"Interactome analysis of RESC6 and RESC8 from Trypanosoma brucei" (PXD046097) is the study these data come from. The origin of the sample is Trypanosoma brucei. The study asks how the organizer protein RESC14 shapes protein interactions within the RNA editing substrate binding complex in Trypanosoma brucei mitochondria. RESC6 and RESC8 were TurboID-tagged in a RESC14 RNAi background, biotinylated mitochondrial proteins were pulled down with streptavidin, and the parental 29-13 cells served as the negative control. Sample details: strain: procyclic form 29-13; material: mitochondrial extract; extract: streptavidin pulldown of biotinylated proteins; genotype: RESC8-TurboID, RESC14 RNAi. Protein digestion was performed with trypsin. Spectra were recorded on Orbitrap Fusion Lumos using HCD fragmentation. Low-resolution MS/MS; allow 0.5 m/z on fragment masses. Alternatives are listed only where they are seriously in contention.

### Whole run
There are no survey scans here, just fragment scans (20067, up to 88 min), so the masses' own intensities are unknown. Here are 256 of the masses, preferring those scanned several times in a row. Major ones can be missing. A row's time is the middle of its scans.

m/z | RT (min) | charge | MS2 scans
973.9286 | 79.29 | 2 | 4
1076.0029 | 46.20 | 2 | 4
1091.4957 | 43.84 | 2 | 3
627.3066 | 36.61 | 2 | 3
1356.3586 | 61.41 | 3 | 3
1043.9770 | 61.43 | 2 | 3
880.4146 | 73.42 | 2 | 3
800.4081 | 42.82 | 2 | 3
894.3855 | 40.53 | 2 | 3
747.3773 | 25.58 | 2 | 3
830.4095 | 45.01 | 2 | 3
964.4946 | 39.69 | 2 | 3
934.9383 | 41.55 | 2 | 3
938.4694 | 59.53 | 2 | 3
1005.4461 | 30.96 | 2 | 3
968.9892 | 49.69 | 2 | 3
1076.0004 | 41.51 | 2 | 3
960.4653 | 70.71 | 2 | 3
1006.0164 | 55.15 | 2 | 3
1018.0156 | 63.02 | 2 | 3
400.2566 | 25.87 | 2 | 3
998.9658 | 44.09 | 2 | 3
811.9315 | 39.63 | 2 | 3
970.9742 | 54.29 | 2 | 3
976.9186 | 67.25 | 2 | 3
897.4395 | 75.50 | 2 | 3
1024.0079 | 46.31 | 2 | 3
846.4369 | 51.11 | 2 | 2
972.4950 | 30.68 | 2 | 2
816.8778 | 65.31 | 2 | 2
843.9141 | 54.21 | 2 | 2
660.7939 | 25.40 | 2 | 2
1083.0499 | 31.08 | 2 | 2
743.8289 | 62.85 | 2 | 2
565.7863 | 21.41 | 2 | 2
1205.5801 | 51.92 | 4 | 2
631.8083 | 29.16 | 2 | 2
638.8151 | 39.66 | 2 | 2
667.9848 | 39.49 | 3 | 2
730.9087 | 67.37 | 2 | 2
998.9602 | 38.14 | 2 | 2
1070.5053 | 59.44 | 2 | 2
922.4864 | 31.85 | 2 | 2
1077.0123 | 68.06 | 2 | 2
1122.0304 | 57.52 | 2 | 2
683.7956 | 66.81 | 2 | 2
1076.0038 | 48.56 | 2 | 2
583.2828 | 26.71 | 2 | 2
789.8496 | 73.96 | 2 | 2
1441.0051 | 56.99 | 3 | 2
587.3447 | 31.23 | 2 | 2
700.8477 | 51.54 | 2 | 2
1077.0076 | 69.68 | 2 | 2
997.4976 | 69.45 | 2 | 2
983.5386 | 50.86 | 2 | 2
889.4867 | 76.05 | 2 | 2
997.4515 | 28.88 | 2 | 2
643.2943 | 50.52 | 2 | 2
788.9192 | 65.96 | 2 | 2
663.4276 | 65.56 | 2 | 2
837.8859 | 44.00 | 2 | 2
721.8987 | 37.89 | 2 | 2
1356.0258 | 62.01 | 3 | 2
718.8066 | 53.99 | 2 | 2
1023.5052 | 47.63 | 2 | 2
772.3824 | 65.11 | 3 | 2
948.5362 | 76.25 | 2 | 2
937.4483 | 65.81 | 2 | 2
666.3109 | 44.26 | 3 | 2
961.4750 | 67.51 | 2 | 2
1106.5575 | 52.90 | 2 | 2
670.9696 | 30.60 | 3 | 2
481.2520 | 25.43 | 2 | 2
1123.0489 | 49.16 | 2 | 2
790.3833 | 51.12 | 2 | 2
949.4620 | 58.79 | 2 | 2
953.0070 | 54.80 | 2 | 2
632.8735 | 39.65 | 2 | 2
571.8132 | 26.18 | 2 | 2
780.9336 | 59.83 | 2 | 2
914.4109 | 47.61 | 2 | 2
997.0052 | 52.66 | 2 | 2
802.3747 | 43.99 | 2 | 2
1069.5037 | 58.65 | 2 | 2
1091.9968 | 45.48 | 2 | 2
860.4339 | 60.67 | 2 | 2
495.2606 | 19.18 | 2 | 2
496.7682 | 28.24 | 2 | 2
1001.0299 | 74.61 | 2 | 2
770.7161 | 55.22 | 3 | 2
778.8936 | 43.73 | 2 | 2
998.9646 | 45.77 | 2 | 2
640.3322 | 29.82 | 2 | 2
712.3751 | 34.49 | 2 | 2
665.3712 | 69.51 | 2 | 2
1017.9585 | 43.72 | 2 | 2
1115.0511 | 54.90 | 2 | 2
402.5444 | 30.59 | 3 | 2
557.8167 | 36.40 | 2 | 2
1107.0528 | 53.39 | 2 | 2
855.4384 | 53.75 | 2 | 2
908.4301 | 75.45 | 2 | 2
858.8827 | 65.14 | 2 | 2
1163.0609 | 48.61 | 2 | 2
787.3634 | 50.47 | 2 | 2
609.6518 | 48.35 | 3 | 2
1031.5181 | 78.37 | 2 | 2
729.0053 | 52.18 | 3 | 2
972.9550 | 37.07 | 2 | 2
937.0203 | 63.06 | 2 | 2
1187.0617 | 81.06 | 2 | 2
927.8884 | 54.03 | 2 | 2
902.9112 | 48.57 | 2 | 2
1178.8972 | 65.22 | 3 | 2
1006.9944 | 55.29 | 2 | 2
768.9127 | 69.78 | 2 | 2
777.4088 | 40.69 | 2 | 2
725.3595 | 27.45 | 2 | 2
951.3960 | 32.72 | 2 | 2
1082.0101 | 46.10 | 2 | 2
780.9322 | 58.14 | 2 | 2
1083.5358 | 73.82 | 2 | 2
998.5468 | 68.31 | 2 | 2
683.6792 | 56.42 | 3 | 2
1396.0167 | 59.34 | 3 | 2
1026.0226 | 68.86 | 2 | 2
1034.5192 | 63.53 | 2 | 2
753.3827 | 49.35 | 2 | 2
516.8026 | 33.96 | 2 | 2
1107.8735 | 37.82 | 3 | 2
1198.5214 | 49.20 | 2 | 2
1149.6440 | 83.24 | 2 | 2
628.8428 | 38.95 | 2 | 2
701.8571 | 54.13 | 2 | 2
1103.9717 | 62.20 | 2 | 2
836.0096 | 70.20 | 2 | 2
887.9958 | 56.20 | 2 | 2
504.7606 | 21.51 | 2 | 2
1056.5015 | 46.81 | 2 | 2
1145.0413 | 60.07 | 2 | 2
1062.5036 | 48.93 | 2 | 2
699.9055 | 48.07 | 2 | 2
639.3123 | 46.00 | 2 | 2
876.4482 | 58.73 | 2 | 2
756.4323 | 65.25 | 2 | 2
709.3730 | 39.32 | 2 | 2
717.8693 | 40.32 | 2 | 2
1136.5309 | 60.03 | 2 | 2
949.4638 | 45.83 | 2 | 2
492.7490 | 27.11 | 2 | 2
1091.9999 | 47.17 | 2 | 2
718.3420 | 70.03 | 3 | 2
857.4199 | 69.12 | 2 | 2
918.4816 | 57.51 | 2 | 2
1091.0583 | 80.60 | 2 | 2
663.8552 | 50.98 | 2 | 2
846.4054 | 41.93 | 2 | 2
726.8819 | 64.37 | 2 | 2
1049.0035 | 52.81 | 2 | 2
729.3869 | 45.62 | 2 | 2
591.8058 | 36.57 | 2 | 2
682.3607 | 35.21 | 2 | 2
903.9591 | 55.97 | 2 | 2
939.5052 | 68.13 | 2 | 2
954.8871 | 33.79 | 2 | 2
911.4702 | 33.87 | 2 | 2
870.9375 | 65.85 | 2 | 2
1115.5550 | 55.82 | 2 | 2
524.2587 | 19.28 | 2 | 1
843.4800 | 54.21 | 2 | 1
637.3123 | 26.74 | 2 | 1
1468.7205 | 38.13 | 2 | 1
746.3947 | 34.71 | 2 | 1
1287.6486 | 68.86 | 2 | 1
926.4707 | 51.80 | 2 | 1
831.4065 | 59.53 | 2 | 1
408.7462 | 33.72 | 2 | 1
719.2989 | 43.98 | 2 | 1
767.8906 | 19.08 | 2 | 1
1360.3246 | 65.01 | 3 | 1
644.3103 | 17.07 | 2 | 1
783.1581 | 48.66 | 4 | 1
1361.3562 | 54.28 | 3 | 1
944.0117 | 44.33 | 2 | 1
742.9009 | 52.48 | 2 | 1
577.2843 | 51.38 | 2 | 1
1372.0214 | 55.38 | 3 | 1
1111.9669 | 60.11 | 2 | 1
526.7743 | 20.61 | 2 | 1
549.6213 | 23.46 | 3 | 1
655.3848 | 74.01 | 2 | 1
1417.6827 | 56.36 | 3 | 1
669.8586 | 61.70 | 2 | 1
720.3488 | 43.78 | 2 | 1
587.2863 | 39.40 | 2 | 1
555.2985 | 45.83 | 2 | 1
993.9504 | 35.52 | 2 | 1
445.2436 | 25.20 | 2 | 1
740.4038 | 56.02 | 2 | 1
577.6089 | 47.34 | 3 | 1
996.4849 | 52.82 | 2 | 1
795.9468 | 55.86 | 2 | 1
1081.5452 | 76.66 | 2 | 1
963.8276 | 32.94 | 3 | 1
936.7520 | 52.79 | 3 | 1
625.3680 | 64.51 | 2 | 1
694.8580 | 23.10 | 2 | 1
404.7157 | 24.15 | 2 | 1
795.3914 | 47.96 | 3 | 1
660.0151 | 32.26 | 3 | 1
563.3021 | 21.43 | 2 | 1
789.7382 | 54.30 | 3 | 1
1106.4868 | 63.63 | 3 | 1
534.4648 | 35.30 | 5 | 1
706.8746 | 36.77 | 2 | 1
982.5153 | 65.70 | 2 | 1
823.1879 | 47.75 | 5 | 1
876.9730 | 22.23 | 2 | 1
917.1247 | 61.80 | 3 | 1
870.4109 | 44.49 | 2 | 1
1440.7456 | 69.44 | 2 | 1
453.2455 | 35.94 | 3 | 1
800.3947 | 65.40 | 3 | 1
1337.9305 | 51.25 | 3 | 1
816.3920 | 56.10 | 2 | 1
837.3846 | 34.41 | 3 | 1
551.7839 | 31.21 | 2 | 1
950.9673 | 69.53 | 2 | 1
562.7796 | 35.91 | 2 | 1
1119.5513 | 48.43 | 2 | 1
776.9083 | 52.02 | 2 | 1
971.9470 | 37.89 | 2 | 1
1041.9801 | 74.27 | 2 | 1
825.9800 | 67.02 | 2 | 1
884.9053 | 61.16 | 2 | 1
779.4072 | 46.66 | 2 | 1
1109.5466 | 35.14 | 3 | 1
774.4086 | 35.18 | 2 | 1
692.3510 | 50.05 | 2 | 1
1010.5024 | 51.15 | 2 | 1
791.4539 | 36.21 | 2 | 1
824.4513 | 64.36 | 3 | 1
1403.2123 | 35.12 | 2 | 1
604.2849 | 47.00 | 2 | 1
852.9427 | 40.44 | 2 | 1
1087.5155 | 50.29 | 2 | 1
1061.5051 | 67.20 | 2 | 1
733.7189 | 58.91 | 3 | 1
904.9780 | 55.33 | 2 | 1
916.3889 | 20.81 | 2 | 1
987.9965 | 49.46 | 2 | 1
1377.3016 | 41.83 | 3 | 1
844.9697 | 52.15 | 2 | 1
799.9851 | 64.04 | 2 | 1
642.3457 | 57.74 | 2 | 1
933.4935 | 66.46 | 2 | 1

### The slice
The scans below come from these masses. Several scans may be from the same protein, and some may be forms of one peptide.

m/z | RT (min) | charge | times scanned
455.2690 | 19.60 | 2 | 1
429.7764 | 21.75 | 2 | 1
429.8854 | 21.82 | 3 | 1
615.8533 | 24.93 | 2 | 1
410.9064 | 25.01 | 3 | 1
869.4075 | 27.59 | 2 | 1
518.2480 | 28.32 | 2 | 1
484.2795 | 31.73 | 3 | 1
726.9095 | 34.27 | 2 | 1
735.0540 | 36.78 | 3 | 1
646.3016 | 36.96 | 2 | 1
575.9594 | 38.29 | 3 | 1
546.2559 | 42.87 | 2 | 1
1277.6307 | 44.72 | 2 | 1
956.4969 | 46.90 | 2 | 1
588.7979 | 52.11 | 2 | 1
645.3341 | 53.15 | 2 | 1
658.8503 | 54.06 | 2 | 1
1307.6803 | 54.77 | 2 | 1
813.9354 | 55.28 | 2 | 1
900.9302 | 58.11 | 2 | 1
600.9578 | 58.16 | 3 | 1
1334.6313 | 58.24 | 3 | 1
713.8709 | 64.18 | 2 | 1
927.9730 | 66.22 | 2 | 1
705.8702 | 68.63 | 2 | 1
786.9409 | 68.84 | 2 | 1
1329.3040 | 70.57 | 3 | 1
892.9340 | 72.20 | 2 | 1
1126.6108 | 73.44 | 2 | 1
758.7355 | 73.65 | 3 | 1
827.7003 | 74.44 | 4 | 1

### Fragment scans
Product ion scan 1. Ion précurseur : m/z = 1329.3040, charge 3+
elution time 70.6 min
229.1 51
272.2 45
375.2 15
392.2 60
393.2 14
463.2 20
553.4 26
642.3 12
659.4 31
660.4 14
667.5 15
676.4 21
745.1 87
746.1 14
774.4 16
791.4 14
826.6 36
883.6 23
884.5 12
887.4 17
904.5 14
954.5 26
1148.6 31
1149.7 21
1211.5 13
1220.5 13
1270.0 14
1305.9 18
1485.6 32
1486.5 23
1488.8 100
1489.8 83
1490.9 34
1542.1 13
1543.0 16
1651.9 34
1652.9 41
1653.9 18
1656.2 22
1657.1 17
Sequence: NNYANVDIIMQTAVQNSC[+57.0215]NAIYPGWGHASENPALPR, probability 90%
Protein: Acetyl-CoA carboxylase, putative (Tb08.10K10.720, Q57YR7)
Marked peaks: b2 (229.1) | y2 (272.2) | b3-NH3 (375.2) | b3 (392.2) | b3 isotope (393.2) | b4 (463.2) | y5 (553.4) | b6-NH3 (659.4) | b6-NH3 isotope (660.4) | y6 (667.5) | b6 (676.4) | y14++ (745.1) | b7-NH3 (774.4) | b7 (791.4) | y15++ (826.6) | y8 (883.6) | y8 isotope (884.5) | b8-NH3 (887.4) | b8 (904.5) | y9 (954.5) | y11 or b10 (1148.6) | y22++ (1220.5) | y23++ (1270.0) | y27++ (1485.6) | y14 (1488.8) | y14 isotope (1489.8) | y28++ (1542.1) | y15 (1651.9) | y15 isotope (1652.9) | y30++ (1656.2)

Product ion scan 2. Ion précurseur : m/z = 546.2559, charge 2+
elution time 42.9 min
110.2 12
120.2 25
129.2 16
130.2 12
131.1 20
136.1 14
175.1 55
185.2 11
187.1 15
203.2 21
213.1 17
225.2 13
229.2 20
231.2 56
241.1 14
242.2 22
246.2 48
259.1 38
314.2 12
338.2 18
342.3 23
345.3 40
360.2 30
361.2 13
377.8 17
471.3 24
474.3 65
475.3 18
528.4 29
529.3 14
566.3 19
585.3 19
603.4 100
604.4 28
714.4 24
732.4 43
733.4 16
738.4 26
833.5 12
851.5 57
Sequence: [-17.0265]-QFTEEEVAR, probability 99%
Protein: Acetyl-CoA carboxylase, putative (Tb08.10K10.720, Q57YR7)
Marked peaks: imm(F) (120.2) | y1 (175.1) | y2-NH3 (229.2) | a2 (231.2) | b2-H2O (241.1) | b2-NH3 (242.2) | y2 (246.2) | b2 (259.1) | b3-H2O (342.3) | y3 (345.3) | b3 (360.2) | b4-H2O (471.3) | y4 (474.3) | y4 isotope (475.3) | y5-H2O (585.3) | y5 (603.4) | y5 isotope (604.4) | y6-H2O (714.4) | y6 (732.4) | y6 isotope (733.4) | y7 (833.5)

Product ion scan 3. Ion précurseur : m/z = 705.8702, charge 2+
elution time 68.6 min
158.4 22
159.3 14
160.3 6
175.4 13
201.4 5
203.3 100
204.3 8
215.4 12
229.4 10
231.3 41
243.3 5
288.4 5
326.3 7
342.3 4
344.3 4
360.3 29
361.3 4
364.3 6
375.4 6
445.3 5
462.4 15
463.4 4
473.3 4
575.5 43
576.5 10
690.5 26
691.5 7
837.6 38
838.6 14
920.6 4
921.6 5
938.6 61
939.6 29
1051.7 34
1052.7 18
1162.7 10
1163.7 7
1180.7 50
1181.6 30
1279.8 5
Sequence: MVELTFDLSSLR, probability 99%
Protein: Acetyl-CoA carboxylase, putative (Tb08.10K10.720, Q57YR7)
Marked peaks: y1 (175.4) | a2 (203.3) | b2 (231.3) | y2 (288.4) | b3-H2O (342.3) | b3 (360.3) | b3 isotope (361.3) | y3 (375.4) | y4 (462.4) | y4 isotope (463.4) | b4 (473.3) | y5 (575.5) | y5 isotope (576.5) | y6 (690.5) | y6 isotope (691.5) | y7 (837.6) | y7 isotope (838.6) | y8-H2O (920.6) | y8 (938.6) | y8 isotope (939.6) | y9 (1051.7) | y9 isotope (1052.7) | y10-H2O (1162.7) | y10 (1180.7) | y10 isotope (1181.6) | y11 (1279.8)

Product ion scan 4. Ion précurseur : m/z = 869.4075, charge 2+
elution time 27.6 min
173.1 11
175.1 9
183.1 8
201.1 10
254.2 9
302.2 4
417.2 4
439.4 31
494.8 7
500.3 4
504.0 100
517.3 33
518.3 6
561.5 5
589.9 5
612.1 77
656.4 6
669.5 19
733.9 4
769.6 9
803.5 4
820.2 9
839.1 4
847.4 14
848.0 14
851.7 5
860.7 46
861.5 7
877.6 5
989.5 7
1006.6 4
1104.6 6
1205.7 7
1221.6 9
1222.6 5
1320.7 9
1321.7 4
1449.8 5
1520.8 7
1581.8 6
Sequence: VTAEDTDEGFRPTSGR, probability 99%
Protein: Acetyl-CoA carboxylase, putative (Tb08.10K10.720, Q57YR7)
Marked peaks: a2 (173.1) | y1 (175.1) | b2-H2O (183.1) | b2 (201.1) | b3-H2O (254.2) | y3-NH3 (302.2) | y8++ (439.4) | y9-H2O++ (494.8) | y5-NH3 (500.3) | y9++ (504.0) | y5 (517.3) | y5 isotope (518.3) | y10++ (561.5) | y11++ (612.1) | y6-NH3 (656.4) | y12++ (669.5) | y13++ (733.9) | y14++ (769.6) | y7-NH3 (803.5) | y15++ (820.2) | prec-H2O++ (860.7) | y8 (877.6) | y9-NH3 (989.5) | y9 (1006.6) | y10-NH3 (1104.6) | y11-NH3 (1205.7) | b11 (1221.6) | y12-NH3 (1320.7) | y12-NH3 isotope (1321.7) | y13-NH3 (1449.8) | y14-NH3 (1520.8)

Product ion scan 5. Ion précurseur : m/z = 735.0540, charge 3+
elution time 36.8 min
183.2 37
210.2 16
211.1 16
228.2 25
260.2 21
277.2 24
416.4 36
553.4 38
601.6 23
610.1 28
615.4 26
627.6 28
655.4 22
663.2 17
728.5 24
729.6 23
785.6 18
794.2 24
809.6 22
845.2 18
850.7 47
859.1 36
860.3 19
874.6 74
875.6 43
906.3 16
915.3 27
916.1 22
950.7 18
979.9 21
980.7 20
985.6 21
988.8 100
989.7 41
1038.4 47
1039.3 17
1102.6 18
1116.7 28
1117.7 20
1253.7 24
Sequence: KVFEIDFAHNQPSHHGVIK, probability 99%
Protein: Acetyl-CoA carboxylase, putative (Tb08.10K10.720, Q57YR7)
Marked peaks: b2-H2O (210.2) | b2-NH3 (211.1) | b2 (228.2) | y2 (260.2) | y5++ (277.2) | y4 (416.4) | y5 (553.4) | b10++ (601.6) | y11++ (627.6) | y12++ (663.2) | y14++ (794.2) | y15++ (850.7) | y8 (874.6) | y8 isotope (875.6) | y16++ (915.3) | b8 (950.7) | y9-NH3 (985.6) | y17++ (988.8) | y18++ (1038.4) | y10 (1116.7) | y10 isotope (1117.7) | y11 (1253.7)

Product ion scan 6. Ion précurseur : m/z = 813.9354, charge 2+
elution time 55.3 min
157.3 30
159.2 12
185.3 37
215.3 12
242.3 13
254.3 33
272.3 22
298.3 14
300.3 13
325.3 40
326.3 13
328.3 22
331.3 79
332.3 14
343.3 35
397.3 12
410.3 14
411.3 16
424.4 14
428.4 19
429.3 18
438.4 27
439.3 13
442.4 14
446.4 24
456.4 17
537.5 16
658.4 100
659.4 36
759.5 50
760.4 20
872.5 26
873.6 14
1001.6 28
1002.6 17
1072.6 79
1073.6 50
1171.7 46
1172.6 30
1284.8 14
Sequence: ALGTLVAEITPDDPSK, probability 99%
Protein: Acetyl-CoA carboxylase, putative (Tb08.10K10.720, Q57YR7)
Marked peaks: a2 (157.3) | b2 (185.3) | b3 (242.3) | b4-H2O (325.3) | y3 (331.3) | b4 (343.3) | a5 (428.4) | b5-H2O (438.4) | y4 (446.4) | b5 (456.4) | b6-H2O (537.5) | y6 (658.4) | y6 isotope (659.4) | y7 (759.5) | y7 isotope (760.4) | y8 (872.5) | y8 isotope (873.6) | y9 (1001.6) | y9 isotope (1002.6) | y10 (1072.6) | y10 isotope (1073.6) | y11 (1171.7) | y11 isotope (1172.6) | y12 (1284.8)

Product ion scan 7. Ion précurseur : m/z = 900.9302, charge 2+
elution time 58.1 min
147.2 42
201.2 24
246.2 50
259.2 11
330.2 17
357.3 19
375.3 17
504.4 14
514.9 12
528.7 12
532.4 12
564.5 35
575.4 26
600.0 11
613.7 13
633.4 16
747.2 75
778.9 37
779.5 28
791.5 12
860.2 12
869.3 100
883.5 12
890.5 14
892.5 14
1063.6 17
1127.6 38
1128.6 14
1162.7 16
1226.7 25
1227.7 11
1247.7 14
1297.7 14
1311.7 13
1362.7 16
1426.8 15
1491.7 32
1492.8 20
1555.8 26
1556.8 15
Sequence: EDVRDM[+15.9949]FFAVAEEVK, probability 99%
Protein: Acetyl-CoA carboxylase, putative (Tb08.10K10.720, Q57YR7)
Marked peaks: y1 (147.2) | y2 (246.2) | y3-H2O (357.3) | y3 (375.3) | y4 (504.4) | b9++ (564.5) | y5 (575.4) | b9 (1127.6) | b9 isotope (1128.6) | b10 (1226.7) | b10 isotope (1227.7) | b11 (1297.7) | b12 (1426.8) | b13 (1555.8)

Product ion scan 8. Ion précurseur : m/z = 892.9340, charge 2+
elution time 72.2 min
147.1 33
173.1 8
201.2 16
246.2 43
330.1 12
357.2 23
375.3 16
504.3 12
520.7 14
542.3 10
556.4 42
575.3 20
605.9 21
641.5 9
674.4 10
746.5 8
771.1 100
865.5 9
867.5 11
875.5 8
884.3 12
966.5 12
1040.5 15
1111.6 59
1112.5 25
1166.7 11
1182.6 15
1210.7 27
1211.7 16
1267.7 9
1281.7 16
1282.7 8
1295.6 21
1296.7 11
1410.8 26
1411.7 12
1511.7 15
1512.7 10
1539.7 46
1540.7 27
Relative to scan 7, this peptide measures about 15.99 Da lighter. The peaks in common include scan 7's y1, y2, y3, y4 and y5. Shifted by that mass, divided by the ion's charge: scan 7's b9 to 1111.6, b9++ to 556.4, b10 to 1210.7, b11 to 1281.7, b12 to 1410.8.
Sequence: EDVRDMFFAVAEEVK, probability 99%
Protein: Acetyl-CoA carboxylase, putative (Tb08.10K10.720, Q57YR7)
Marked peaks: y1 (147.1) | y2 (246.2) | y3-H2O (357.2) | y3 (375.3) | y4 (504.3) | b8++ or y9++ (520.7) | b9++ (556.4) | y5 (575.3) | b10++ (605.9) | b11++ (641.5) | y6 (674.4) | b6 (746.5) | y13++ (771.1) | prec-H2O++ (884.3) | b8 (1040.5) | b9 (1111.6) | b9 isotope (1112.5) | a10 (1182.6) | b10 (1210.7) | b10 isotope (1211.7) | y11-H2O (1267.7) | b11 (1281.7) | b11 isotope (1282.7) | b12 (1410.8) | b12 isotope (1411.7) | a13 (1511.7) | b13 (1539.7)

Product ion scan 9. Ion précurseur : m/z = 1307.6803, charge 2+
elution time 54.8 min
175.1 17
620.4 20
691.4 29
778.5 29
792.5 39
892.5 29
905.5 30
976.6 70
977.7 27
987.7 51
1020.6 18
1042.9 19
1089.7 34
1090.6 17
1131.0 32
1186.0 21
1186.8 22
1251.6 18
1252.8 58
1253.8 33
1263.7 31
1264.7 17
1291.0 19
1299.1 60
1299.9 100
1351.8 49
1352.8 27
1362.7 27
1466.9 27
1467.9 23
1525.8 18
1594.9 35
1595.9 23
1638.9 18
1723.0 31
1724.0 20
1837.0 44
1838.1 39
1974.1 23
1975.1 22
Sequence: ILQSAQHNQQDVYIALTAAC[+57.0215]TLR, probability 99%
Protein: Acetyl-CoA carboxylase, putative (Tb08.10K10.720, Q57YR7)
Marked peaks: y1 (175.1) | y5 (620.4) | y6 (691.4) | b7 (778.5) | y7 (792.5) | b8 (892.5) | y8 (905.5) | y9 (976.6) | y9 isotope (977.7) | y17++ (987.7) | b9 (1020.6) | y10 (1089.7) | y10 isotope (1090.6) | y20++ (1131.0) | y22++ (1251.6) | y11 (1252.8) | y11 isotope (1253.8) | b11 (1263.7) | b11 isotope (1264.7) | prec-H2O++ (1299.1) | y12 (1351.8) | y12 isotope (1352.8) | b12 (1362.7) | y13 (1466.9) | y13 isotope (1467.9) | b13 (1525.8) | y14 (1594.9) | y14 isotope (1595.9) | b14 (1638.9) | y15 (1723.0) | y15 isotope (1724.0) | y16 (1837.0) | y16 isotope (1838.1) | y17 (1974.1) | y17 isotope (1975.1)

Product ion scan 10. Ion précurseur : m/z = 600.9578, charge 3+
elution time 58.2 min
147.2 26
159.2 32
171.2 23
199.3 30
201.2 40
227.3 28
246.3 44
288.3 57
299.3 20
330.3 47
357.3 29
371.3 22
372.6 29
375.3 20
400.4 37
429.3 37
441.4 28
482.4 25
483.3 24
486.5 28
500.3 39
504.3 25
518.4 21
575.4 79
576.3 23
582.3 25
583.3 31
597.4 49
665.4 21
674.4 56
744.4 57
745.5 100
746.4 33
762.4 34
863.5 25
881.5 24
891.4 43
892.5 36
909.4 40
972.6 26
Same neutral mass as scan 7, at another charge and at about the same time. Recurring here: scan 7's y1, y2, y3, y4 and y5.
Sequence: EDVRDM[+15.9949]FFAVAEEVK, probability 99%
Protein: Acetyl-CoA carboxylase, putative (Tb08.10K10.720, Q57YR7)
Marked peaks: y1 (147.2) | y2 (246.3) | y5++ (288.3) | y3-H2O (357.3) | y3 (375.3) | b4 (500.3) | y4 (504.3) | y5 (575.4) | y5 isotope (576.3) | b5-H2O (597.4) | y6 (674.4) | y7 (745.5) | y7 isotope (746.4) | b6 (762.4) | b7 (909.4)

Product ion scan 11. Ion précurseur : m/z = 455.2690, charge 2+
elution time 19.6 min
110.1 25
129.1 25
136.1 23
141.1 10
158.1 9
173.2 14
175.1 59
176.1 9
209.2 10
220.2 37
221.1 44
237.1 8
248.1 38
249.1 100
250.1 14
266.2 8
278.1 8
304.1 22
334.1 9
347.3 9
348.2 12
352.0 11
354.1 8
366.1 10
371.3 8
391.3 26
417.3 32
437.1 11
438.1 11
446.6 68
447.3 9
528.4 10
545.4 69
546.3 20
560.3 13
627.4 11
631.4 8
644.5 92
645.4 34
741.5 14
Sequence: QHVKLER, probability 99%
Protein: Acetyl-CoA carboxylase, putative (Tb08.10K10.720, Q57YR7)
Marked peaks: imm(H) (110.1) | y1-NH3 (158.1) | y1 (175.1) | b2-H2O (248.1) | b2-NH3 (249.1) | b2 (266.2) | y2 (304.1) | b3-H2O (347.3) | b3-NH3 (348.2) | y6++ (391.3) | y3 (417.3) | prec-H2O++ (446.6) | y4-NH3 (528.4) | y4 (545.4) | y4 isotope (546.3) | y5-NH3 (627.4) | y5 (644.5) | y5 isotope (645.4)

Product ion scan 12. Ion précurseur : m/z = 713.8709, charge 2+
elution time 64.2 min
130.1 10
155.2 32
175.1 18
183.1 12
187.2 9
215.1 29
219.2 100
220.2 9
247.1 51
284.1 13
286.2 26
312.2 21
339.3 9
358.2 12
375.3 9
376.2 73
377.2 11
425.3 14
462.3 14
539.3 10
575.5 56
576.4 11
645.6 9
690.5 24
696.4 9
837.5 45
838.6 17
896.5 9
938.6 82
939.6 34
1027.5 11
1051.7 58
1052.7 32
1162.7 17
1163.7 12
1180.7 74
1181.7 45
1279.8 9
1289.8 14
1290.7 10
Against scan 3, the neutral mass is about 16.00 Da heavier. Recurring here: that scan's y4, y5, y6, y7, y8, y9, y10 and y11. Moved by the same mass: scan 3's b2 to 247.1, b3 to 376.2.
Sequence: M[+15.9949]VELTFDLSSLR, probability 99%
Protein: Acetyl-CoA carboxylase, putative (Tb08.10K10.720, Q57YR7)
Marked peaks: y1 (175.1) | a2 (219.2) | b2 (247.1) | b3-H2O (358.2) | y3 (375.3) | b3 (376.2) | b3 isotope (377.2) | y4 (462.3) | y5 (575.5) | y5 isotope (576.4) | y6 (690.5) | y7 (837.5) | y7 isotope (838.6) | y8 (938.6) | y8 isotope (939.6) | y9 (1051.7) | y9 isotope (1052.7) | y10-H2O (1162.7) | y10 (1180.7) | y10 isotope (1181.7) | y11 (1279.8)

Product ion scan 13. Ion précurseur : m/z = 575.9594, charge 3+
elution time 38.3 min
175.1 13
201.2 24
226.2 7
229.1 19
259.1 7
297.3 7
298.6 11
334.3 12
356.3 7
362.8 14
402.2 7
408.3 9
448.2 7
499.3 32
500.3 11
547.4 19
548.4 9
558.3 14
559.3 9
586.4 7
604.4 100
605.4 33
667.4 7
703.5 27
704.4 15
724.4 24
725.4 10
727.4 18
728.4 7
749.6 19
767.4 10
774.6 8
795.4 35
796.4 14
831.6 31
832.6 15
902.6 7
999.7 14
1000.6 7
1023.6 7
Sequence: VEPPSGC[+57.0215]PAGAVGGTLTR, probability 99%
Protein: Acetyl-CoA carboxylase, putative (Tb08.10K10.720, Q57YR7)
Marked peaks: y1 (175.1) | a2 (201.2) | b2 (229.1) | y2-NH3 (259.1) | b9++ (448.2) | y5 (547.4) | y5 isotope (548.4) | y6-H2O (586.4) | y6 (604.4) | y6 isotope (605.4) | y7 (703.5) | y7 isotope (704.4) | b7 (727.4) | b7 isotope (728.4) | y16++ (749.6) | b17-H2O++ (767.4) | y8 (774.6) | y9 (831.6) | y9 isotope (832.6) | y10 (902.6) | y11 (999.7) | y11 isotope (1000.6) | b11 (1023.6)

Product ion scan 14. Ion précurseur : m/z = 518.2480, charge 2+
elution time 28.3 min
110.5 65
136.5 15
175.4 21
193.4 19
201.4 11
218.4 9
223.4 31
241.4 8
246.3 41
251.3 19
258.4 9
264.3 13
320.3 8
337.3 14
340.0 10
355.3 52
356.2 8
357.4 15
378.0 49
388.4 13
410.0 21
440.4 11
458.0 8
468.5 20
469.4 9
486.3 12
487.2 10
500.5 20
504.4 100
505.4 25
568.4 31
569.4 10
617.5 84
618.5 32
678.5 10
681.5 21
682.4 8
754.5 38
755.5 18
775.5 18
Sequence: GC[+57.0215]HIFVM[+15.9949]R, probability 99%
Protein: Acetyl-CoA carboxylase, putative (Tb08.10K10.720, Q57YR7)
Marked peaks: b3-H2O (337.3) | b3 (355.3) | b3 isotope (356.2) | y6++ (410.0) | y4 (568.4) | y4 isotope (569.4) | y5 (681.5) | y5 isotope (682.4)

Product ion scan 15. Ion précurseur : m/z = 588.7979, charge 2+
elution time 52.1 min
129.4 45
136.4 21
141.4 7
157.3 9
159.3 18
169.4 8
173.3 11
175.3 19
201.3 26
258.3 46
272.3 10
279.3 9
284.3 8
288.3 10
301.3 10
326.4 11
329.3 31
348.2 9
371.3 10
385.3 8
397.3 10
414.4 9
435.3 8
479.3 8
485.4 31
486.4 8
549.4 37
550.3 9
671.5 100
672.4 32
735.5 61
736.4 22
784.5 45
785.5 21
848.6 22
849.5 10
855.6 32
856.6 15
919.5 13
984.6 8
Sequence: GAEALWNM[+15.9949]LR, probability 99%
Protein: Acetyl-CoA carboxylase, putative (Tb08.10K10.720, Q57YR7)
Marked peaks: b2 (129.4) | imm(W) (159.3) | y1 (175.3) | b3 (258.3) | y2 (288.3) | a4 (301.3) | b4 (329.3) | a5 (414.4) | y3 (435.3) | y4 (549.4) | y4 isotope (550.3) | y5 (735.5) | y5 isotope (736.4) | y6 (848.6) | y6 isotope (849.5) | y7 (919.5) | b9-H2O (984.6)

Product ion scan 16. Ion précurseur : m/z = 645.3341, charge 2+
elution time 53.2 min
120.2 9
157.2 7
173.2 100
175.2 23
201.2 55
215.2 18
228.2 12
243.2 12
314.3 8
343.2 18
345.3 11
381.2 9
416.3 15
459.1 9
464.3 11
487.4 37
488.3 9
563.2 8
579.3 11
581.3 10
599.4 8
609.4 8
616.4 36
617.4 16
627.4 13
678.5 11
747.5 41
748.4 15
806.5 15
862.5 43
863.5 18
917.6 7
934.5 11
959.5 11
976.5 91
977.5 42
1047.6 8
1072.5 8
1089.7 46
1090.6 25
Sequence: SIINDMEAAAVR, probability 99%
Protein: Acetyl-CoA carboxylase, putative (Tb08.10K10.720, Q57YR7)
Marked peaks: y1-H2O (157.2) | a2 (173.2) | y1 (175.2) | b2 (201.2) | b3 (314.3) | y3 (345.3) | y4 (416.3) | y5 (487.4) | y5 isotope (488.3) | y6-NH3 (599.4) | y6 (616.4) | y6 isotope (617.4) | y7 (747.5) | y7 isotope (748.4) | y8 (862.5) | y8 isotope (863.5) | a9 (917.6) | y9-NH3 (959.5) | y9 (976.5) | y9 isotope (977.5) | y10-NH3 (1072.5) | y10 (1089.7) | y10 isotope (1090.6)

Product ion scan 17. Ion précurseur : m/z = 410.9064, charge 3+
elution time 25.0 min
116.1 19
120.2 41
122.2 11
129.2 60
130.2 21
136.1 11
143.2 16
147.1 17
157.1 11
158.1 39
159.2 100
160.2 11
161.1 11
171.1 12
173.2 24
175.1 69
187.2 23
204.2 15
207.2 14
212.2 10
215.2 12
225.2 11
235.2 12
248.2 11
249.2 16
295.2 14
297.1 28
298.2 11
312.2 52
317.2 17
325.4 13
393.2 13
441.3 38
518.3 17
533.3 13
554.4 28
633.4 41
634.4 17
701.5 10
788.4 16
Sequence: KKSVSFLEHR, probability 99%
Protein: Acetyl-CoA carboxylase, putative (Tb08.10K10.720, Q57YR7)
Marked peaks: imm(F) (120.2) | b2++ (129.2) | y1-NH3 (158.1) | y1 (175.1) | y2-NH3 (295.2) | y2 (312.2) | y3 (441.3) | y4 (554.4) | y5 (701.5) | y6 (788.4)

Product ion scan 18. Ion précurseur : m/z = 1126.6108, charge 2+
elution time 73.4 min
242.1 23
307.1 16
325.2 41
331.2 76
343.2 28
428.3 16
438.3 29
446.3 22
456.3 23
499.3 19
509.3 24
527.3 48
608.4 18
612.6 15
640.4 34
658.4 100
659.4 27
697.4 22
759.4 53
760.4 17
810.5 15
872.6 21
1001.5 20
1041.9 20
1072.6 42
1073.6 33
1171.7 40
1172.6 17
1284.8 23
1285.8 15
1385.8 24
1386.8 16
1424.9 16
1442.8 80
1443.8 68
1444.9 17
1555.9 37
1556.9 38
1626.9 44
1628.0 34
Against scan 6, the neutral mass is about 625.35 Da heavier. The peaks in common include that scan's y4, y6, y7, y8, y9, y10, y11 and y12. Shifted by that mass: that scan's b2 to 810.5 (b9 here).
Sequence: VAPGSTIALGTLVAEITPDDPSK, probability 99%
Protein: Acetyl-CoA carboxylase, putative (Tb08.10K10.720, Q57YR7)
Marked peaks: b4-H2O (307.1) | b4 (325.2) | y3 (331.2) | y4-H2O (428.3) | y4 (446.3) | b7-H2O (608.4) | y6 (658.4) | y6 isotope (659.4) | b8 (697.4) | y7 (759.4) | y7 isotope (760.4) | b9 (810.5) | y8 (872.6) | y9 (1001.5) | y21++ (1041.9) | y10 (1072.6) | y10 isotope (1073.6) | y11 (1171.7) | y11 isotope (1172.6) | y12 (1284.8) | y12 isotope (1285.8) | y13 (1385.8) | y13 isotope (1386.8) | y14-H2O (1424.9) | y14 (1442.8) | y14 isotope (1443.8) | y15 (1555.9) | y15 isotope (1556.9) | y16 (1626.9) | y16 isotope (1628.0)

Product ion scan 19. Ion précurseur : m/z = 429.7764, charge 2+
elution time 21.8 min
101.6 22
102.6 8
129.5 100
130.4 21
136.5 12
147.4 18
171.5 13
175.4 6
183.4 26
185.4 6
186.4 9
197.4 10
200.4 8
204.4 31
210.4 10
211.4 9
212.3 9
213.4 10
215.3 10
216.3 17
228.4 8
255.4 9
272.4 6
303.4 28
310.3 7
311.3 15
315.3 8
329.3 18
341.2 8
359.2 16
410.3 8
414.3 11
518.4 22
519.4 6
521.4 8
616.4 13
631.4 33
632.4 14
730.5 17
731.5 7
Sequence: KVLSQVGK, probability 99%
Protein: Acetyl-CoA carboxylase, putative (Tb08.10K10.720, Q57YR7)
Marked peaks: y1 (147.4) | a2 (200.4) | y2 (204.4) | b2-H2O (210.4) | y4++ (216.3) | b2 (228.4) | y3 (303.4) | b3 (341.2) | b4-H2O (410.3) | y4-NH3 (414.3) | y5 (518.4) | y5 isotope (519.4) | y6 (631.4) | y6 isotope (632.4) | y7 (730.5) | y7 isotope (731.5)

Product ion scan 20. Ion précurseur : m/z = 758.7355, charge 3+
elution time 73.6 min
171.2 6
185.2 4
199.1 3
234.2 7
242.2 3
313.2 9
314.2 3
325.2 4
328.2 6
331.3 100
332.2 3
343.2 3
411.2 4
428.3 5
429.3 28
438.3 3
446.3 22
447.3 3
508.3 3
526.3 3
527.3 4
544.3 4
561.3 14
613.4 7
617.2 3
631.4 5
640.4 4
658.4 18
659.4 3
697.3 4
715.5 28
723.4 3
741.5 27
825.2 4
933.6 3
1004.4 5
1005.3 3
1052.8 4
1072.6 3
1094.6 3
Relative to scan 18, this peptide measures about 21.98 Da heavier. Recurring here: that scan's b4, y3, y4 and y6. Moved by the same mass, divided by the ion's charge: that scan's y10 to 1094.6, y21++ to 1052.8.
Sequence: VAPGSTIALGTLVAEITPDDPSK with a sodium ion in place of a proton (+21.982 Da); the site is not settled, probability 90%
Protein: Acetyl-CoA carboxylase, putative (Tb08.10K10.720, Q57YR7)
Marked peaks: b2 (171.2) | y2 (234.2) | y3-H2O (313.2) | b4 (325.2) | y3 (331.3) | y4-H2O (428.3) | y4-NH3 (429.3) | y4 (446.3) | y4 isotope (447.3) | y5-NH3 (544.3) | y5 (561.3) | y6-H2O (640.4) | y6 (658.4) | y6 isotope (659.4) | y7-H2O (741.5) | y16++ (825.2) | y21++ (1052.8) | y10 (1094.6)

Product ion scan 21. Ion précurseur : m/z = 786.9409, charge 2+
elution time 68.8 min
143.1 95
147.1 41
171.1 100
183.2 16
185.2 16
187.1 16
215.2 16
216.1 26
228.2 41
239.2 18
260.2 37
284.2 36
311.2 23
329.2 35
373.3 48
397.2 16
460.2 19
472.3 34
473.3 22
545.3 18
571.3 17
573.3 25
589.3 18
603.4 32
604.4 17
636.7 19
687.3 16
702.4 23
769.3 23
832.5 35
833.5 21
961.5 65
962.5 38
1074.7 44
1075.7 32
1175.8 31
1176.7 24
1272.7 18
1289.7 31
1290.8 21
Sequence: AVLNTLENN[+0.9840]MVLLK, probability 55%; alternatively AVLNTLEN[+0.9840]NMVLLK, probability 40%
Protein: Acetyl-CoA carboxylase, putative (Tb08.10K10.720, Q57YR7)
Marked peaks (top candidate): a2 (143.1) | y1 (147.1) | b2 (171.1) | y2 (260.2) | b3 (284.2) | y3 (373.3) | y4 (472.3) | y5 (603.4) | y5 isotope (604.4) | y12++ (702.4) | y7 (832.5) | y7 isotope (833.5) | y8 (961.5) | y8 isotope (962.5) | y9 (1074.7) | y9 isotope (1075.7) | y10 (1175.8) | y10 isotope (1176.7) | y11-NH3 (1272.7) | y11 (1289.7) | y11 isotope (1290.8)

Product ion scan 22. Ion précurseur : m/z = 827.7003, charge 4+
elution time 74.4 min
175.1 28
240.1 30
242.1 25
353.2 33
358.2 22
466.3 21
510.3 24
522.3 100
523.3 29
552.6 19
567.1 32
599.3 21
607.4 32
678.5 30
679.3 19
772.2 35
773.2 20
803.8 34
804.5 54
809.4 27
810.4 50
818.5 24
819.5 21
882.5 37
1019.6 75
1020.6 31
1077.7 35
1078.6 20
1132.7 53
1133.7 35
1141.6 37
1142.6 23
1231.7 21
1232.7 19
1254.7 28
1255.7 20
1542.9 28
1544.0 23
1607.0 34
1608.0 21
Sequence: IQVEHPVSELVSGVNLPAALLC[+57.0215]VGM[+15.9949]GVPLHR, probability 90%
Protein: Acetyl-CoA carboxylase, putative (Tb08.10K10.720, Q57YR7)
Marked peaks: y1 (175.1) | b2 (242.1) | b9++ (510.3) | y4 (522.3) | y4 isotope (523.3) | b10++ (567.1) | b5 (607.4) | y6 (678.5) | y15++ (803.8) | y8 (882.5) | b9 (1019.6) | b9 isotope (1020.6) | b10 (1132.7) | b10 isotope (1133.7) | y10 (1141.6) | y10 isotope (1142.6) | b11 (1231.7) | b11 isotope (1232.7) | y11 (1254.7) | y11 isotope (1255.7) | y15 (1607.0) | y15 isotope (1608.0)

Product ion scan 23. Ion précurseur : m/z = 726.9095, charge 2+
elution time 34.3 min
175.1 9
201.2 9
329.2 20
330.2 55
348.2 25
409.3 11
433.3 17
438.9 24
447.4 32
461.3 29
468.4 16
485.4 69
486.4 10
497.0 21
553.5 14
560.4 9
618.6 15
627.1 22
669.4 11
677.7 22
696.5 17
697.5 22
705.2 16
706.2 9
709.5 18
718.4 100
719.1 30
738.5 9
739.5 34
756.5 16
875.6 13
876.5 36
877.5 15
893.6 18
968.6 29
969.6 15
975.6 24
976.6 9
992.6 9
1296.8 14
Sequence: VTFIVHGVDRGPR, probability 99%
Protein: Acetyl-CoA carboxylase, putative (Tb08.10K10.720, Q57YR7)
Marked peaks: y1 (175.1) | b2 (201.2) | y3 (329.2) | b3-H2O (330.2) | b3 (348.2) | a4 (433.3) | y8++ (447.4) | b4 (461.3) | y4-NH3 (468.4) | y4 (485.4) | y4 isotope (486.4) | y9++ (497.0) | y10++ (553.5) | b5 (560.4) | y11++ (627.1) | a6 (669.4) | y12++ (677.7) | b6 (697.5) | prec-H2O++ (718.4) | y7-H2O (738.5) | y7-NH3 (739.5) | y7 (756.5) | y8-H2O (875.6) | y8-NH3 (876.5) | y8-NH3 isotope (877.5) | y8 (893.6) | b9 (968.6) | b9 isotope (969.6) | y9-NH3 (975.6) | y9-NH3 isotope (976.6) | y9 (992.6)

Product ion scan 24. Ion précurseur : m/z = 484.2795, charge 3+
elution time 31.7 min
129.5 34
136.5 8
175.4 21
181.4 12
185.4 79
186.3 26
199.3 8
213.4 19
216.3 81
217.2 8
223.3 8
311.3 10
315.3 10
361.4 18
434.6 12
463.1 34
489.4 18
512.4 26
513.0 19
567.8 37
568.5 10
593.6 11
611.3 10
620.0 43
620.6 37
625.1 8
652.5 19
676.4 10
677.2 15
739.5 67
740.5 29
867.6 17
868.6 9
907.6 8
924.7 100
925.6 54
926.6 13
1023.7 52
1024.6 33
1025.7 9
Sequence: VLSQVGKSYKWR, probability 99%
Protein: Acetyl-CoA carboxylase, putative (Tb08.10K10.720, Q57YR7)
Marked peaks: y2++ (181.4) | a2 (185.4) | b2 (213.4) | y2 (361.4) | y6++ (434.6) | y7++ (463.1) | y3 (489.4) | y8++ (512.4) | y10++ (620.0) | y4 (652.5) | y11++ (676.4) | y5 (739.5) | y5 isotope (740.5) | y6 (867.6) | y6 isotope (868.6) | y7-NH3 (907.6) | y7 (924.7) | y7 isotope (925.6) | y8 (1023.7) | y8 isotope (1024.6)

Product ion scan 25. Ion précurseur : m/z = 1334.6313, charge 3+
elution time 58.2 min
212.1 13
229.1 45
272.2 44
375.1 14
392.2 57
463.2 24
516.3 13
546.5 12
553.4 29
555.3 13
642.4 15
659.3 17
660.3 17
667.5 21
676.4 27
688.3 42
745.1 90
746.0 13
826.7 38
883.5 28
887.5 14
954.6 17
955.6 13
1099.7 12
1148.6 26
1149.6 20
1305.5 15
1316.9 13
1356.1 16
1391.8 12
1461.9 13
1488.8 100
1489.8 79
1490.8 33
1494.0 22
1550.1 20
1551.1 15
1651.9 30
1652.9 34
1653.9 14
Relative to scan 1, this peptide measures about 15.98 Da heavier. Shared peaks include scan 1's y5, y6, y8, y9, y14, y14++, y15 and y15++. Shifted by that mass, divided by the ion's charge: scan 1's y28++ to 1550.1.
Sequence: NNYANVDIIM[+15.9949]QTAVQNSC[+57.0215]NAIYPGWGHASENPALPR, probability 90%
Protein: Acetyl-CoA carboxylase, putative (Tb08.10K10.720, Q57YR7)
Marked peaks: b2-NH3 (212.1) | b2 (229.1) | y2 (272.2) | b3-NH3 (375.1) | b3 (392.2) | b4 (463.2) | y10++ (546.5) | y5 (553.4) | b6-NH3 (659.3) | y6 (667.5) | b6 (676.4) | y14++ (745.1) | y15++ (826.7) | y8 (883.5) | y9 (954.6) | y9 isotope (955.6) | y11 (1148.6) | y11 isotope (1149.6) | y24++ (1305.5) | y25++ (1356.1) | y13 (1391.8) | y14 (1488.8) | y14 isotope (1489.8) | y28++ (1550.1) | y15 (1651.9) | y15 isotope (1652.9)

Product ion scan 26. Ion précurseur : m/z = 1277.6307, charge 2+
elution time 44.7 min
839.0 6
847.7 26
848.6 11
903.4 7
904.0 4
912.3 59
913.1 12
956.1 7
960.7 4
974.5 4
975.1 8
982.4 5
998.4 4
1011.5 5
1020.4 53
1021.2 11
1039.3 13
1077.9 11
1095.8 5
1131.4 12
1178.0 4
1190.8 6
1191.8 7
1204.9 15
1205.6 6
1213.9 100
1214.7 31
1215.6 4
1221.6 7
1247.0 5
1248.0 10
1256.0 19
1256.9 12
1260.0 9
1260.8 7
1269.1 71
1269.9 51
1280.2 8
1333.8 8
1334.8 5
Against scan 4, the neutral mass is about 816.45 Da heavier. Recurring here: that scan's b11. Shifted by that mass, divided by the ion's charge: scan 4's y5 to 1333.8 (y12 here), y8++ to 847.7 (y15++ here), y9++ to 912.3 (y16++ here), y11++ to 1020.4 (y18++ here), y12++ to 1077.9 (y19++ here).
Sequence: VTAEDTDEGFRPTSGRVEEIAFK, probability 99%
Protein: Acetyl-CoA carboxylase, putative (Tb08.10K10.720, Q57YR7)
Marked peaks: y15++ (847.7) | y16++ (912.3) | y18++ (1020.4) | b19++ (1039.3) | y19++ (1077.9) | b11 (1221.6) | prec-H2O++ (1269.1) | y12 (1333.8) | y12 isotope (1334.8)

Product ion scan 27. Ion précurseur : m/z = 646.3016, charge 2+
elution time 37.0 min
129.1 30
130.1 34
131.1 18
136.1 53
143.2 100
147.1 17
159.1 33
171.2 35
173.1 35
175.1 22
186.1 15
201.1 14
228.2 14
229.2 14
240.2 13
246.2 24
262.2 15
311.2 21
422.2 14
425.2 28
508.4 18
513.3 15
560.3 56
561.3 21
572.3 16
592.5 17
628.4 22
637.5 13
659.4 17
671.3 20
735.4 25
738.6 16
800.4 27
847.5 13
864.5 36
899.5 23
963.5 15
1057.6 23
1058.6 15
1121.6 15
Sequence: GLGTVEYM[+15.9949]YDK, probability 99%
Protein: Acetyl-CoA carboxylase, putative (Tb08.10K10.720, Q57YR7)
Marked peaks: y1-H2O (129.1) | y1-NH3 (130.1) | imm(Y) (136.1) | a2 (143.2) | y1 (147.1) | b2 (171.2) | b3 (228.2) | y2 (262.2) | b4-H2O (311.2) | y3 (425.2) | y4 (572.3) | prec-H2O++ (637.5) | y5 (735.4) | y6 (864.5) | y7 (963.5) | y9 (1121.6)

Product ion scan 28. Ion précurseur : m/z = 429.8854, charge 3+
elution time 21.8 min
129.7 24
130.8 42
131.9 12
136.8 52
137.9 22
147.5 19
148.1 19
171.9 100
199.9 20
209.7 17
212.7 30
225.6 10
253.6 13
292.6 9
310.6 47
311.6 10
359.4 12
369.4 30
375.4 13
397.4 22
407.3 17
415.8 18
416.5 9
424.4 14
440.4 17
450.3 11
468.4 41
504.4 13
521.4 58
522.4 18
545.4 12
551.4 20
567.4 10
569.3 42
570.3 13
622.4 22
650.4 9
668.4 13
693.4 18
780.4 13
Sequence: VVGSDHATPNYK, probability 99%
Protein: Acetyl-CoA carboxylase, putative (Tb08.10K10.720, Q57YR7)
Marked peaks: b8-H2O++ (375.4) | y7++ (415.8) | y3 (424.4) | b5-H2O (440.4) | y4-NH3 (504.4) | y4 (521.4) | y4 isotope (522.4) | y10++ (545.4) | y5 (622.4) | y6 (693.4)

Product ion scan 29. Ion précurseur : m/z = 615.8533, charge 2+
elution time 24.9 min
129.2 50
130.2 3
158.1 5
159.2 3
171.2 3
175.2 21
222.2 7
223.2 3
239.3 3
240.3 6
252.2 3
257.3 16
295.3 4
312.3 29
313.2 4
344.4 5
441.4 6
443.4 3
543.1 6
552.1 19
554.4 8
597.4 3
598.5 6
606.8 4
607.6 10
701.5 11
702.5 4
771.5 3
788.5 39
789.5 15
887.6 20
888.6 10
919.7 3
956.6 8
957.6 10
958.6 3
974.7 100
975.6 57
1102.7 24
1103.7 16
The same neutral mass as scan 17, in a different charge state and at about the same time. Recurring here: that scan's y1, y2, y3, y4, y5 and y6.
Sequence: KKSVSFLEHR, probability 99%
Protein: Acetyl-CoA carboxylase, putative (Tb08.10K10.720, Q57YR7)
Marked peaks: y1-NH3 (158.1) | y1 (175.2) | b2-H2O (239.3) | b2-NH3 (240.3) | b2 (257.3) | y2-NH3 (295.3) | y2 (312.3) | b3 (344.4) | y3 (441.4) | b4 (443.4) | y9++ (552.1) | y4 (554.4) | y5 (701.5) | y5 isotope (702.5) | y6-NH3 (771.5) | y6 (788.5) | y6 isotope (789.5) | y7 (887.6) | y7 isotope (888.6) | b8 (919.7) | y8-H2O (956.6) | y8-NH3 (957.6) | y8-NH3 isotope (958.6) | y8 (974.7) | y8 isotope (975.6) | y9 (1102.7) | y9 isotope (1103.7)

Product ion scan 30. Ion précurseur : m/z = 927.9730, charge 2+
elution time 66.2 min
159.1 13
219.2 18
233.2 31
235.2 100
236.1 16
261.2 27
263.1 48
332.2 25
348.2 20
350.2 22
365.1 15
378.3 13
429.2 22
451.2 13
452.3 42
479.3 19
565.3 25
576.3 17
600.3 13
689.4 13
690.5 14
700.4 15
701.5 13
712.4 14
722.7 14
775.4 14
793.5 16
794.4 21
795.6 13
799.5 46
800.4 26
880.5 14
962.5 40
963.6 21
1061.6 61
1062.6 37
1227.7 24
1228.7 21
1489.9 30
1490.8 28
Sequence: YVSFLSAGHVPTTEFLS, probability 90%
Protein: Acetyl-CoA carboxylase, putative (Tb08.10K10.720, Q57YR7)
Marked peaks: y2 (219.2) | a2 (235.2) | b2 (263.1) | b3-H2O (332.2) | y3-H2O (348.2) | b3 (350.2) | b4-H2O (479.3) | y7 (794.4) | y7 isotope (795.6) | b9 (962.5) | b9 isotope (963.6) | b10 (1061.6) | b10 isotope (1062.6) | y12-H2O (1227.7) | y12-H2O isotope (1228.7) | b14 (1489.9) | b14 isotope (1490.8)

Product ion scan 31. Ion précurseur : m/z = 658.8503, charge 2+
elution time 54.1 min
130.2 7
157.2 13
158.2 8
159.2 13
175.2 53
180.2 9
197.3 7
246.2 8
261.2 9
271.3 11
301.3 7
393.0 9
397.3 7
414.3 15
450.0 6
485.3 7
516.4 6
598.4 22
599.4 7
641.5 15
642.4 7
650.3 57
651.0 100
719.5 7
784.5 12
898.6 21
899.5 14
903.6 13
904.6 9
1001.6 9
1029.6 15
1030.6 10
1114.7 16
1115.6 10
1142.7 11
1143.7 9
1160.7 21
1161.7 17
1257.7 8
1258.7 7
Sequence: RGAEALWNMLR, probability 99%
Protein: Acetyl-CoA carboxylase, putative (Tb08.10K10.720, Q57YR7)
Marked peaks: y1-H2O (157.2) | imm(W) (159.2) | y1 (175.2) | b2-NH3 (197.3) | y2-NH3 (271.3) | b7++ (393.0) | b4-NH3 (397.3) | b4 (414.3) | b8++ (450.0) | b5 (485.3) | y4-NH3 (516.4) | b6 (598.4) | b6 isotope (599.4) | prec-H2O++ (650.3) | y5 (719.5) | b7 (784.5) | b8 (898.6) | b8 isotope (899.5) | y7 (903.6) | y7 isotope (904.6) | a9 (1001.6) | b9 (1029.6) | b9 isotope (1030.6) | a10 (1114.7) | b10 (1142.7) | y10 (1160.7) | y10 isotope (1161.7)

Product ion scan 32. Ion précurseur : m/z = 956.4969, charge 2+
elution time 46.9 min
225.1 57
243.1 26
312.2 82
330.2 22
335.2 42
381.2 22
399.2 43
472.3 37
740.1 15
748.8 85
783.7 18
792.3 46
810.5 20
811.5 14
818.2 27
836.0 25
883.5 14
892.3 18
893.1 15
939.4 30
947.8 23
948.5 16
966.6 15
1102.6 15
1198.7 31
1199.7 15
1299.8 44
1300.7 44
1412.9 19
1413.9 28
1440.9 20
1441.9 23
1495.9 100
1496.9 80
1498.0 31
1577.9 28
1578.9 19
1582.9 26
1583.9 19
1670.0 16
Sequence: [+42.0106]-SLSSPVTTMRPQLHGMK, probability 99%
Protein: Acetyl-CoA carboxylase, putative (Tb08.10K10.720, Q57YR7)
Marked peaks: b2-H2O (225.1) | b2 (243.1) | b3-H2O (312.2) | b3 (330.2) | y3 (335.2) | b4-H2O (399.2) | y4 (472.3) | y13++ (748.8) | y14++ (792.3) | y7 (810.5) | b15++ (818.2) | y16++ (892.3) | prec-H2O++ (947.8) | y8 (966.6) | b10 (1102.6) | y10 (1198.7) | b11 (1199.7) | y11 (1299.8) | y11 isotope (1300.7) | a13 (1412.9) | b13 (1440.9) | y13 (1495.9) | y13 isotope (1496.9) | b14 (1577.9) | b14 isotope (1578.9) | y14 (1582.9) | y14 isotope (1583.9) | y15 (1670.0)

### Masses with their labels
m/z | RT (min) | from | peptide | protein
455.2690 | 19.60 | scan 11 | QHVKLER | Tb08.10K10.720
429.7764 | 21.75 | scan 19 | KVLSQVGK | Tb08.10K10.720
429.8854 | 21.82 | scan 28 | VVGSDHATPNYK | Tb08.10K10.720
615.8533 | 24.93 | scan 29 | KKSVSFLEHR | Tb08.10K10.720
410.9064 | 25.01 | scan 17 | KKSVSFLEHR | Tb08.10K10.720
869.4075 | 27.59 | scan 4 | VTAEDTDEGFRPTSGR | Tb08.10K10.720
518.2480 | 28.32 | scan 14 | GC[+57.0215]HIFVM[+15.9949]R | Tb08.10K10.720
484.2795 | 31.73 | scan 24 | VLSQVGKSYKWR | Tb08.10K10.720
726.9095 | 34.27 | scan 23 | VTFIVHGVDRGPR | Tb08.10K10.720
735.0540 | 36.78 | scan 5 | KVFEIDFAHNQPSHHGVIK | Tb08.10K10.720
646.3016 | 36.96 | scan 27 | GLGTVEYM[+15.9949]YDK | Tb08.10K10.720
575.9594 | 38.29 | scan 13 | VEPPSGC[+57.0215]PAGAVGGTLTR | Tb08.10K10.720
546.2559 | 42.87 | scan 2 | [-17.0265]-QFTEEEVAR | Tb08.10K10.720
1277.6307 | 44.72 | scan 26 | VTAEDTDEGFRPTSGRVEEIAFK | Tb08.10K10.720
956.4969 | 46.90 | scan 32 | [+42.0106]-SLSSPVTTMRPQLHGMK | Tb08.10K10.720
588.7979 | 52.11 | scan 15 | GAEALWNM[+15.9949]LR | Tb08.10K10.720
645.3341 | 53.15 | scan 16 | SIINDMEAAAVR | Tb08.10K10.720
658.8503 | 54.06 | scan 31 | RGAEALWNMLR | Tb08.10K10.720
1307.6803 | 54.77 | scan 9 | ILQSAQHNQQDVYIALTAAC[+57.0215]TLR | Tb08.10K10.720
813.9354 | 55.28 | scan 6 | ALGTLVAEITPDDPSK | Tb08.10K10.720
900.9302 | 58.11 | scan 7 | EDVRDM[+15.9949]FFAVAEEVK | Tb08.10K10.720
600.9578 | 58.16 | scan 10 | EDVRDM[+15.9949]FFAVAEEVK | Tb08.10K10.720
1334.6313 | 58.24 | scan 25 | NNYANVDIIM[+15.9949]QTAVQNSC[+57.0215]NAIYPGWGHASENPALPR | Tb08.10K10.720
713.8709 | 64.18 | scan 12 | M[+15.9949]VELTFDLSSLR | Tb08.10K10.720
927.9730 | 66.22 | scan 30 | YVSFLSAGHVPTTEFLS | Tb08.10K10.720
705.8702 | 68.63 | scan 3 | MVELTFDLSSLR | Tb08.10K10.720
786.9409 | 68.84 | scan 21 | AVLNTLENN[+0.9840]MVLLK (site uncertain) | Tb08.10K10.720
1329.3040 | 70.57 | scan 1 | NNYANVDIIMQTAVQNSC[+57.0215]NAIYPGWGHASENPALPR | Tb08.10K10.720
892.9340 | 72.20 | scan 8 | EDVRDMFFAVAEEVK | Tb08.10K10.720
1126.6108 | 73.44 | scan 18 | VAPGSTIALGTLVAEITPDDPSK | Tb08.10K10.720
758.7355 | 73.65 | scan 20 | VAPGSTIALGTLVAEITPDDPSK with a sodium ion in place of a proton (+21.982 Da); the site is not settled | Tb08.10K10.720
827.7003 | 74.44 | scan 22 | IQVEHPVSELVSGVNLPAALLC[+57.0215]VGM[+15.9949]GVPLHR | Tb08.10K10.720

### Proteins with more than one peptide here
- Scans 1, 2, 3, 4, 5, 6, 7, 8, 9, 10, 11, 12, 13, 14, 15, 16, 17, 18, 19, 20, 21, 22, 23, 24, 25, 26, 27, 28, 29, 30, 31 and 32: 26 peptides of Acetyl-CoA carboxylase, putative (Tb08.10K10.720, Q57YR7). These scans cover residues 2-18, 97-132, 235-257, 306-317, 326-336, 350-380, 417-439, 528-550, 562-578, 714-736, 772-782, 824-835, 875-907, 1095-1103, 1118-1137, 1193-1202, 1259-1283 and 1366-1383 of its 2181 residues.